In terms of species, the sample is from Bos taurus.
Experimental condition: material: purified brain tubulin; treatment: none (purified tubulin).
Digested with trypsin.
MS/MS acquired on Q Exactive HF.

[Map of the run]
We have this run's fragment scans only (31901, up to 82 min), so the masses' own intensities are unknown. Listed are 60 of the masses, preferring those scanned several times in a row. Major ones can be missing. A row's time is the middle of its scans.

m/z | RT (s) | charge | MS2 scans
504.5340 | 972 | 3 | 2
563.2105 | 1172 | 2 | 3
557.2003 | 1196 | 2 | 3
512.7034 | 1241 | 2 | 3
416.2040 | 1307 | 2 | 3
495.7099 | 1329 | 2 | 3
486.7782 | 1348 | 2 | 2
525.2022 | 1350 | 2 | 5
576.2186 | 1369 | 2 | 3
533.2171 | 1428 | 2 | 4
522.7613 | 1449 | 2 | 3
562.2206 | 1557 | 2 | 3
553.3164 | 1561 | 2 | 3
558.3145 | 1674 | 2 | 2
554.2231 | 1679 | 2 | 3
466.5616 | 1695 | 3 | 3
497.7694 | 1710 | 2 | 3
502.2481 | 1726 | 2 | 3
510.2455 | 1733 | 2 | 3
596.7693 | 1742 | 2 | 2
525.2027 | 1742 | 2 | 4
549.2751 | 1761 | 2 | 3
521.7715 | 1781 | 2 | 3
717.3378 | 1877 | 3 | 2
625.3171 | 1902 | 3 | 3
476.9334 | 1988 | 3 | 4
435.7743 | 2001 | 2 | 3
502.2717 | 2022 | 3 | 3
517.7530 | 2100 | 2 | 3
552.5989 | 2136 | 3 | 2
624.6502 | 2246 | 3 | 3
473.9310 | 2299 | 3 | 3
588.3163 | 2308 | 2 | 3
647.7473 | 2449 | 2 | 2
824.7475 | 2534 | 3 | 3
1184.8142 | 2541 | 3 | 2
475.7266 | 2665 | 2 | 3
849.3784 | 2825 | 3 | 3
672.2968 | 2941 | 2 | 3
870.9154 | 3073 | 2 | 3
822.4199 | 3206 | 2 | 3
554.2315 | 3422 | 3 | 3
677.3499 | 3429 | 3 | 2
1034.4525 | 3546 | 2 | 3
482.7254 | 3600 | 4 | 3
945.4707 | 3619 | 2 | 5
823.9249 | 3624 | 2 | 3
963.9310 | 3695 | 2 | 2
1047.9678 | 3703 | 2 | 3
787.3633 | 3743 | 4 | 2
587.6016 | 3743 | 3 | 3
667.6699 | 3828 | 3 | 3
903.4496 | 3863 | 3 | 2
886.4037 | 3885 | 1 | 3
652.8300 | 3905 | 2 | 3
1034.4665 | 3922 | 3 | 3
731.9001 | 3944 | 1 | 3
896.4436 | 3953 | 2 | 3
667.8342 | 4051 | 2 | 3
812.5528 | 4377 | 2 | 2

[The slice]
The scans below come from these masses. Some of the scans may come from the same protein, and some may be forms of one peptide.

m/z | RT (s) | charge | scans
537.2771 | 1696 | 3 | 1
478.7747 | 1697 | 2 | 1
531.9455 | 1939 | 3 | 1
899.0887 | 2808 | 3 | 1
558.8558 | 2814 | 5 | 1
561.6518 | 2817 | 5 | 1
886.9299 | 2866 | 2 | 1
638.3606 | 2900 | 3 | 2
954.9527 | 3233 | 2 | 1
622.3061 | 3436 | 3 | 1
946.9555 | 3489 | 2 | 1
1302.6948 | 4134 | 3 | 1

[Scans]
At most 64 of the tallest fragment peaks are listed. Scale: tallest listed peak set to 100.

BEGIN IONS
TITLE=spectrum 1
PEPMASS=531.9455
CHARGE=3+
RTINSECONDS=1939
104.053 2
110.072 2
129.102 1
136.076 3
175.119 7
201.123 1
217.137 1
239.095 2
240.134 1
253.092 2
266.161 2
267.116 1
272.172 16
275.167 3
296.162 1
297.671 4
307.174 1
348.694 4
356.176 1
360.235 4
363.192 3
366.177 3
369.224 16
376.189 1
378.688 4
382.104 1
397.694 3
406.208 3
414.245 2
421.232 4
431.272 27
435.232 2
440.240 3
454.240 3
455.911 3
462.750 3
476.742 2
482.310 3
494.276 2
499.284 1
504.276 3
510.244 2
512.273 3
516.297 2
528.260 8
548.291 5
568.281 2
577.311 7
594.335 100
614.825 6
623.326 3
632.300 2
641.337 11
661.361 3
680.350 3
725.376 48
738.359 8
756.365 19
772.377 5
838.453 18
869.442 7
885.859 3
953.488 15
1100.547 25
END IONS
Suggested sequence: LDHKFDLMYAK[Carbamidomethyl]R
Estimated probability: 90%
What each peak is: 175.119: y1 | 360.235: y2 | 431.272: y3 | 594.335: y4 | 297.671: y4++ | 725.376: y5 | 363.192: y5++ | 838.453: y6 | 953.488: y7 | 1100.547: y8 | 614.825: y9++ | 455.911: y10+++ | 366.177: b3 | 494.276: b4 | 641.337: b5 | 756.365: b6 | 378.688: b6++ | 869.442: b7 | 435.232: b7++ | 414.245: y3-NH3 | 577.311: y4-NH3 | 623.326: b5-H2O | 738.359: b6-H2O | 201.123: a2 | 253.092: internal DH | 266.161: internal HK | 376.189: internal FDL | 528.260: internal DHKF | 104.053: immonium M | 110.072: immonium H | 136.076: immonium Y

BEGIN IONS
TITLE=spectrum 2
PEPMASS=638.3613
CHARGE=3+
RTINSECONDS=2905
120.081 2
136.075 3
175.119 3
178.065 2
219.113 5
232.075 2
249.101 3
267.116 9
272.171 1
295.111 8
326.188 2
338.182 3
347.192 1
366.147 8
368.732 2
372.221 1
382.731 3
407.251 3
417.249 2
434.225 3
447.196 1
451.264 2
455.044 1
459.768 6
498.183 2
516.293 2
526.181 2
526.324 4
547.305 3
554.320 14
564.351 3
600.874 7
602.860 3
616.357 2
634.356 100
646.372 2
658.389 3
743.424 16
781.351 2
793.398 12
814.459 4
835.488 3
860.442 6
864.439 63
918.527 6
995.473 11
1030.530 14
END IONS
Suggested sequence: RIHFPLATYAPVISAEK
Estimated probability: 99%
What each peak is: 347.192: y3 | 434.225: y4 | 547.305: y5 | 646.372: y6 | 743.424: y7 | 372.221: y7++ | 814.459: y8 | 407.251: b3 | 554.320: b4 | 326.188: b5++ | 382.731: b6++ | 835.488: b7 | 634.356: b11++ | 918.527: b8-H2O | 459.768: b8-H2O++ | 526.324: a4 | 120.081: immonium F | 136.075: immonium Y

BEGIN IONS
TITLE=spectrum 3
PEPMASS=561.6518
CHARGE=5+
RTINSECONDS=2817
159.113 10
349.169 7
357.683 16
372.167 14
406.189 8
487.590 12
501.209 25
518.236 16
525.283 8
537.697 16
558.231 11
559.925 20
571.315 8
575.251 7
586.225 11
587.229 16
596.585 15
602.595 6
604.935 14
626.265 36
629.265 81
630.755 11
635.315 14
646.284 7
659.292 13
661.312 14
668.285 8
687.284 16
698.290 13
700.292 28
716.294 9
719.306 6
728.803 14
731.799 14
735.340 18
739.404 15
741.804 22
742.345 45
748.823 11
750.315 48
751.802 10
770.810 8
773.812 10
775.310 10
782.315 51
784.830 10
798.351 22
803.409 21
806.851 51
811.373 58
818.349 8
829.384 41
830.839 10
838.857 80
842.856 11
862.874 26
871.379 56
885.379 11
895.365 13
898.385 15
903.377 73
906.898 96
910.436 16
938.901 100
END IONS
Suggested sequence: AYHEQLSVAEITNAC[Carbamidomethyl]FEPANQM[Oxidation]VK with a calcium ion in place of two protons (+37.947 Da); the site is not settled
Estimated probability: 90%
What each peak is: 635.315: y5 | 803.409: y7 | 731.799: y12++ | 782.315: y13++ | 838.857: y14++ | 903.377: y15++ | 938.901: y16++ | 372.167: b3 | 501.209: b4 | 629.265: b5 | 742.345: b6 | 829.384: b7 | 571.315: y5-CH4SO | 750.315: y13-CH4SO++ | 871.379: y15-CH4SO++ | 906.898: y16-CH4SO++ | 811.373: b7-H2O | 406.189: b7-H2O++ | 910.436: b8-H2O | 558.231: internal YHEQ

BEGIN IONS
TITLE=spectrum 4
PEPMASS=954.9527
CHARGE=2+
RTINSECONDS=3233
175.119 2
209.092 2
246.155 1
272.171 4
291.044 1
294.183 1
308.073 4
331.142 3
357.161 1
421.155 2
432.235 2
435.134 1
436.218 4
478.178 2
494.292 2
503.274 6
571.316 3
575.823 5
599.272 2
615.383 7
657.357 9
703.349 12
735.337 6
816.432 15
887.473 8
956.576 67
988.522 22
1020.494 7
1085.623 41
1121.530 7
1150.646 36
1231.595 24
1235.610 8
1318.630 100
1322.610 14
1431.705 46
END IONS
Suggested sequence: AVC[Carbamidomethyl]M[Oxidation]LSNT[Formyl]TAIAEAWAR
Estimated probability: 85%
What each peak is: 175.119: y1 | 246.155: y2 | 432.235: y3 | 503.274: y4 | 703.349: y6 | 816.432: y7 | 887.473: y8 | 988.522: y9 | 1231.595: y11 | 1318.630: y12 | 1431.705: y13 | 331.142: b3 | 478.178: b4 | 308.073: internal C[Carbamidomethyl]M[Oxidation] | 421.155: internal C[Carbamidomethyl]M[Oxidation]L

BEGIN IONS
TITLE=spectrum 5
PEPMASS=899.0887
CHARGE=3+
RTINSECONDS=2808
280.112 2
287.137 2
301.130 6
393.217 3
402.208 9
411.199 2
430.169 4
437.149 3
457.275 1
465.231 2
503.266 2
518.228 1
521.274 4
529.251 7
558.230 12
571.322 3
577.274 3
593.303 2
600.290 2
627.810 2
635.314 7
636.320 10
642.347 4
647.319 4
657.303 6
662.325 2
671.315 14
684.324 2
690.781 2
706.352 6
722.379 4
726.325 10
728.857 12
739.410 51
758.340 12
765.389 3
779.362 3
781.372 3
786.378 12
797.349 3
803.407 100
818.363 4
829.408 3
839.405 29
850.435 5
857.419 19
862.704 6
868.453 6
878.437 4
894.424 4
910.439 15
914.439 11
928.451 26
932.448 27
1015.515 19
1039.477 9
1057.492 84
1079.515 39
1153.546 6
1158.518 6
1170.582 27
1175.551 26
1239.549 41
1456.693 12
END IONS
Suggested sequence: YHEQLSVAEITNAC[Carbamidomethyl]FEPANQM[Oxidation]VK
Estimated probability: 99%
What each peak is: 393.217: y3 | 521.274: y4 | 635.314: y5 | 706.352: y6 | 803.407: y7 | 402.208: y7++ | 932.448: y8 | 1079.515: y9 | 1239.549: y10 | 301.130: b2 | 430.169: b3 | 558.230: b4 | 671.315: b5 | 758.340: b6 | 857.419: b7 | 928.451: b8 | 1057.492: b9 | 529.251: b9++ | 1170.582: b10 | 636.320: b11++ | 1456.693: b13 | 728.857: b13++ | 457.275: y4-CH4SO | 503.266: y4-H2O | 571.322: y5-CH4SO | 739.410: y7-CH4SO | 786.378: y7-NH3 | 868.453: y8-CH4SO | 914.439: y8-H2O | 1015.515: y9-CH4SO | 1175.551: y10-CH4SO | 839.405: b7-H2O | 910.439: b8-H2O | 1039.477: b9-H2O | 1153.546: b10-NH3 | 577.274: b10-NH3++ | 627.810: b11-NH3++ | 684.324: b12-H2O++ | 287.137: internal TNA | 411.199: internal PANQ | 437.149: internal C[Carbamidomethyl]FE | 657.303: internal PANQM[Oxidation]V

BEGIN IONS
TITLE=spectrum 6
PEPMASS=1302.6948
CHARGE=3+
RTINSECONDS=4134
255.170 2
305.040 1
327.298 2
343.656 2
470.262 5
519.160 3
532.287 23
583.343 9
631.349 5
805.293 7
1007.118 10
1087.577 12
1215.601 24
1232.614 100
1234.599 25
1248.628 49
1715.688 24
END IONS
Suggested sequence: [Formyl]-LISQIVSSITASLRFDGALNVDLTEFQTNLVPYPR
Estimated probability: 35%
What each peak is: 532.287: y4 | 631.349: y5 | 1087.577: y9 | 255.170: b2 | 470.262: b4 | 583.343: b5

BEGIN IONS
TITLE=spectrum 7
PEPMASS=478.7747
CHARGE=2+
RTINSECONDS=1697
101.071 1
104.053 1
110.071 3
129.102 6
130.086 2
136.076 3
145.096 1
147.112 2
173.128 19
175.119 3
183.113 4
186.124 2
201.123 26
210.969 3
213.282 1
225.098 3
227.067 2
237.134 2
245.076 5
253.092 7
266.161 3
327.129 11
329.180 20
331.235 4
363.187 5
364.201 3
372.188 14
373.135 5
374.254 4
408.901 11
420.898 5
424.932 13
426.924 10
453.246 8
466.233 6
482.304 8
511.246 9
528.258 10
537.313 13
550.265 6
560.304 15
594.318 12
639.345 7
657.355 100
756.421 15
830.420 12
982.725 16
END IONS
Suggested sequence: TVVPGGDLAK
Estimated probability: 99%
What each peak is: 147.112: y1 | 331.235: y3 | 560.304: y6 | 657.355: y7 | 329.180: y7++ | 756.421: y8 | 201.123: b2 | 129.102: y1-H2O | 130.086: y1-NH3 | 639.345: y7-H2O | 183.113: b2-H2O | 173.128: a2 | 327.129: internal PGGD

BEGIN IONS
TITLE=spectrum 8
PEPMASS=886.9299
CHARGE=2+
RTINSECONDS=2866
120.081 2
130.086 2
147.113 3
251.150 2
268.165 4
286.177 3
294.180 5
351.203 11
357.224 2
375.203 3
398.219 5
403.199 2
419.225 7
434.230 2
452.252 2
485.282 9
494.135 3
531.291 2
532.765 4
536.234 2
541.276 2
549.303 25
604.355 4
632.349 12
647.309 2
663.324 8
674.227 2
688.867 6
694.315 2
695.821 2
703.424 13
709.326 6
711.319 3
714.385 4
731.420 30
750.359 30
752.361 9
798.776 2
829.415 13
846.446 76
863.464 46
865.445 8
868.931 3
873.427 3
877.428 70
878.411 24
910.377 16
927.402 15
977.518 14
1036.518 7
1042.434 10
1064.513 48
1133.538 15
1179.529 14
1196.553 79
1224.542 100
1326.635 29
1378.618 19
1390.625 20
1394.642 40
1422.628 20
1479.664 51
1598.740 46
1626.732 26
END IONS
Suggested sequence: RSIQFVDW[Dioxidation]C[Carbamidomethyl]PTGFK
Estimated probability: 90%
What each peak is: 147.113: y1 | 294.180: y2 | 351.203: y3 | 452.252: y4 | 549.303: y5 | 709.326: y6 | 927.402: y7 | 1042.434: y8 | 357.224: b3 | 485.282: b4 | 632.349: b5 | 731.420: b6 | 846.446: b7 | 1064.513: b8 | 532.765: b8++ | 1224.542: b9 | 1422.628: b11 | 1479.664: b12 | 1626.732: b13 | 130.086: y1-NH3 | 531.291: y5-H2O | 910.377: y7-NH3 | 1598.740: y13-H2O | 714.385: b6-NH3 | 829.415: b7-NH3 | 604.355: a5 | 703.424: a6 | 1036.518: a8 | 1196.553: a9 | 1394.642: a11 | 878.411: precursor-NH3++ | 375.203: internal QFV | 403.199: internal PTGF | 494.135: internal DW[Dioxidation]C[Carbamidomethyl] | 120.081: immonium F

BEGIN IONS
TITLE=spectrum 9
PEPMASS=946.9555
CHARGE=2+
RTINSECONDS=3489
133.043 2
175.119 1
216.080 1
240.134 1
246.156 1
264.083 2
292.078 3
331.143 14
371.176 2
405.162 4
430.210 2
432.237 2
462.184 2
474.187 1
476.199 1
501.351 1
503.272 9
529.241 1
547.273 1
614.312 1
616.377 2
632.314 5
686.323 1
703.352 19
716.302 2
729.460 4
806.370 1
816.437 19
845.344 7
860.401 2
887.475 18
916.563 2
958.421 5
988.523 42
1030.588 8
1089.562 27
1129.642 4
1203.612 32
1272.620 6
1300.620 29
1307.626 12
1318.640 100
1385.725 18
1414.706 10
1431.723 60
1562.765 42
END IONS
Against scan 4, the neutral mass is about 15.99 Da lighter. Recurring here: scan 4's y3, y4, y6, y7, y8, y9, y12 and y13. Shifted by that mass: that scan's b4 to 462.184.
Suggested sequence: AVC[Carbamidomethyl]MLS[Formyl]NTTAIAEAWAR
Estimated probability: 90%
What each peak is: 175.119: y1 | 246.156: y2 | 432.237: y3 | 503.272: y4 | 632.314: y5 | 703.352: y6 | 816.437: y7 | 887.475: y8 | 988.523: y9 | 1089.562: y10 | 1203.612: y11 | 1318.640: y12 | 1431.723: y13 | 1562.765: y14 | 331.143: b3 | 462.184: b4 | 686.323: y6-NH3 | 1300.620: y12-H2O | 1414.706: y13-NH3 | 264.083: internal C[Carbamidomethyl]M-CO | 292.078: internal C[Carbamidomethyl]M | 405.162: internal C[Carbamidomethyl]ML | 133.043: immonium C(cam)

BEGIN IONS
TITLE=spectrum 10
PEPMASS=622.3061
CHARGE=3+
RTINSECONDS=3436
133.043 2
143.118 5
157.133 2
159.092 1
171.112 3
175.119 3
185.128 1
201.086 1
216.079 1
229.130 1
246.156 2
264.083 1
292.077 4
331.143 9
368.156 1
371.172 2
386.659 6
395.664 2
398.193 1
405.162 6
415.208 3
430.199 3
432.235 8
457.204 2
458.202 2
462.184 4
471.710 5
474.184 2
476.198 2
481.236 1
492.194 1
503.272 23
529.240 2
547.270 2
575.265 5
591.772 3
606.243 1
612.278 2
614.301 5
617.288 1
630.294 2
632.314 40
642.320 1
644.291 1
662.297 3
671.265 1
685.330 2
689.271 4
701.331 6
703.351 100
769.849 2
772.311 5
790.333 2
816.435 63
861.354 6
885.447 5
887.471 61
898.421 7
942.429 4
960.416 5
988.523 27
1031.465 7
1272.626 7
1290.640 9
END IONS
Against scan 9, the neutral mass is about 28.00 Da lighter. The peaks in common include that scan's y2, y3, y4, y5, y6, y7, y8 and y9. Shifted by that mass: scan 9's y12 to 1290.640.
Suggested sequence: AVC[Carbamidomethyl]MLSNTTAIAEAWAR
Estimated probability: 99%
What each peak is: 175.119: y1 | 246.156: y2 | 432.235: y3 | 503.272: y4 | 632.314: y5 | 703.351: y6 | 816.435: y7 | 887.471: y8 | 988.523: y9 | 1290.640: y12 | 171.112: b2 | 331.143: b3 | 462.184: b4 | 575.265: b5 | 662.297: b6 | 229.130: y2-NH3 | 415.208: y3-NH3 | 614.301: y5-H2O | 1272.626: y12-H2O | 644.291: b6-H2O | 1031.465: b10-H2O | 143.118: a2 | 547.270: a5 | 157.133: internal AI-CO | 185.128: internal AI | 201.086: internal AE | 264.083: internal C[Carbamidomethyl]M-CO | 292.077: internal C[Carbamidomethyl]M | 405.162: internal C[Carbamidomethyl]ML | 458.202: internal AEAW | 492.194: internal C[Carbamidomethyl]MLS | 133.043: immonium C(cam) | 159.092: immonium W

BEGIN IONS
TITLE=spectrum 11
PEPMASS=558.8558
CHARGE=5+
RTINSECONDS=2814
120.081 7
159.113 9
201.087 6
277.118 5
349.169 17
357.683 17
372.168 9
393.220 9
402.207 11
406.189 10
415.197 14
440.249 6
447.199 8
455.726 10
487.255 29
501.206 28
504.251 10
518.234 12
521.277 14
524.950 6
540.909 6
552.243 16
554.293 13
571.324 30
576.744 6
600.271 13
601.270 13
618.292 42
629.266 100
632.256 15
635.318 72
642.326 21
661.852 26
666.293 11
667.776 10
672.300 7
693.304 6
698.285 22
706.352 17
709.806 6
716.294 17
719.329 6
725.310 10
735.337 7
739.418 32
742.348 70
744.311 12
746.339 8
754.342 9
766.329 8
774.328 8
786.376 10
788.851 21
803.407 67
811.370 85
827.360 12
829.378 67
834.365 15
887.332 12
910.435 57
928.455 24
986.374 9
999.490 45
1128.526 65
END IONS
Compared with scan 3, this peptide measures about 13.98 Da lighter. Shared peaks include scan 3's b3, b4, b5, b6, b7, y5 and y7.
Suggested sequence: AYHEQLSVAEITNAC[Carbamidomethyl]FEPANQM[Oxidation]VK and an aluminium ion in place of three protons (+23.958 Da), position not fixed by the fragments
Estimated probability: 90%
What each peak is: 393.220: y3 | 521.277: y4 | 635.318: y5 | 706.352: y6 | 803.407: y7 | 402.207: y7++ | 552.243: y9++ | 632.256: y10++ | 667.776: y11++ | 372.168: b3 | 501.206: b4 | 629.266: b5 | 742.348: b6 | 829.378: b7 | 415.197: b7++ | 928.455: b8 | 999.490: b9 | 1128.526: b10 | 504.251: y4-NH3 | 618.292: y5-NH3 | 786.376: y7-NH3 | 716.294: y12-NH3++ | 766.329: y13-H2O++ | 811.370: b7-H2O | 406.189: b7-H2O++ | 910.435: b8-H2O | 455.726: b8-H2O++ | 601.270: a5 | 201.087: internal AE | 120.081: immonium F

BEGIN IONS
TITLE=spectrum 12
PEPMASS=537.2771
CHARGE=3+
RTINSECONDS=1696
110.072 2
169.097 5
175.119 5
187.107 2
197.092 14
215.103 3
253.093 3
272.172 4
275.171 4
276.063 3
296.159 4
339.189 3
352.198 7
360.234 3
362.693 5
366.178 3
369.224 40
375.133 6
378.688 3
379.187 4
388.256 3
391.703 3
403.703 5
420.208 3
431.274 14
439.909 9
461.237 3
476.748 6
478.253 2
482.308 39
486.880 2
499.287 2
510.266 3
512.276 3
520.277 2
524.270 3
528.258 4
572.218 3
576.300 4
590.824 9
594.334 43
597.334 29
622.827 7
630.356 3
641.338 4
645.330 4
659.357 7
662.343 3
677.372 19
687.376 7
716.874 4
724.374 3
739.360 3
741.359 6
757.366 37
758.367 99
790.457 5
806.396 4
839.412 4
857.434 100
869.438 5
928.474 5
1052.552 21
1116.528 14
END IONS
Relative to scan 1, this peptide measures about 15.99 Da heavier. The peaks in common include that scan's b3, b5, b6++, b7, y1, y2, y3 and y4. Moved by the same mass, divided by the ion's charge: that scan's y5 to 741.359, y8 to 1116.528, y9++ to 622.827, y10+++ to 461.237.
Suggested sequence: LDHKFDLM[Oxidation]YAK[Carbamidomethyl]R
Estimated probability: 90%
What each peak is: 175.119: y1 | 360.234: y2 | 431.274: y3 | 594.334: y4 | 741.359: y5 | 1116.528: y8 | 622.827: y9++ | 461.237: y10+++ | 366.178: b3 | 641.338: b5 | 378.688: b6++ | 869.438: b7 | 677.372: y5-CH4SO | 790.457: y6-CH4SO | 1052.552: y8-CH4SO | 590.824: y9-CH4SO++ | 110.072: immonium H

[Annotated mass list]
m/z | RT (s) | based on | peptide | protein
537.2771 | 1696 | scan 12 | LDHKFDLM[Oxidation]YAK[Carbamidomethyl]R | Tubulin alpha-1B chain (P81947) (or a close relative)
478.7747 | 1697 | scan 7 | TVVPGGDLAK | Tubulin alpha-1B chain (P81947) (or a close relative)
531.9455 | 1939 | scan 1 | LDHKFDLMYAK[Carbamidomethyl]R | Tubulin alpha-1B chain (P81947) (or a close relative)
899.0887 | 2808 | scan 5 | YHEQLSVAEITNAC[Carbamidomethyl]FEPANQM[Oxidation]VK | Tubulin alpha-1B chain (P81947) (or a close relative)
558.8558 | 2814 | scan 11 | AYHEQLSVAEITNAC[Carbamidomethyl]FEPANQM[Oxidation]VK plus an aluminium ion in place of three protons (+23.958 Da), site not determined | Tubulin alpha-1B chain (P81947) (or a close relative)
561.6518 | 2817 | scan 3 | AYHEQLSVAEITNAC[Carbamidomethyl]FEPANQM[Oxidation]VK plus a calcium ion in place of two protons (+37.947 Da), site not determined | Tubulin alpha-1B chain (P81947) (or a close relative)
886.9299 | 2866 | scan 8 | RSIQFVDW[Dioxidation]C[Carbamidomethyl]PTGFK | Tubulin alpha-1B chain (P81947) (or a close relative)
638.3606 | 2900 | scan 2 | RIHFPLATYAPVISAEK | Tubulin alpha-1B chain (P81947) (or a close relative)
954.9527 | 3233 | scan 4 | AVC[Carbamidomethyl]M[Oxidation]LSNT[Formyl]TAIAEAWAR | Tubulin alpha-1B chain (P81947) (or a close relative)
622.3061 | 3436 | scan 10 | AVC[Carbamidomethyl]MLSNTTAIAEAWAR | Tubulin alpha-1B chain (P81947) (or a close relative)
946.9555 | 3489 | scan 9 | AVC[Carbamidomethyl]MLS[Formyl]NTTAIAEAWAR | Tubulin alpha-1B chain (P81947) (or a close relative)
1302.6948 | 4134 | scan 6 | [Formyl]-LISQIVSSITASLRFDGALNVDLTEFQTNLVPYPR (only a guess) | Tubulin alpha-1B chain (P81947) (or a close relative), if the peptide is right

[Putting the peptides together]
- Scans 1, 2, 3, 4, 5, 7, 8, 9, 10, 11 and 12: 7 peptides of Tubulin alpha-1B chain (P81947). These scans cover residues 264-304, 339-352, 361-370 and 374-402 of its 451 residues. Each could also come from a close relative. Scan 6 may belong here too.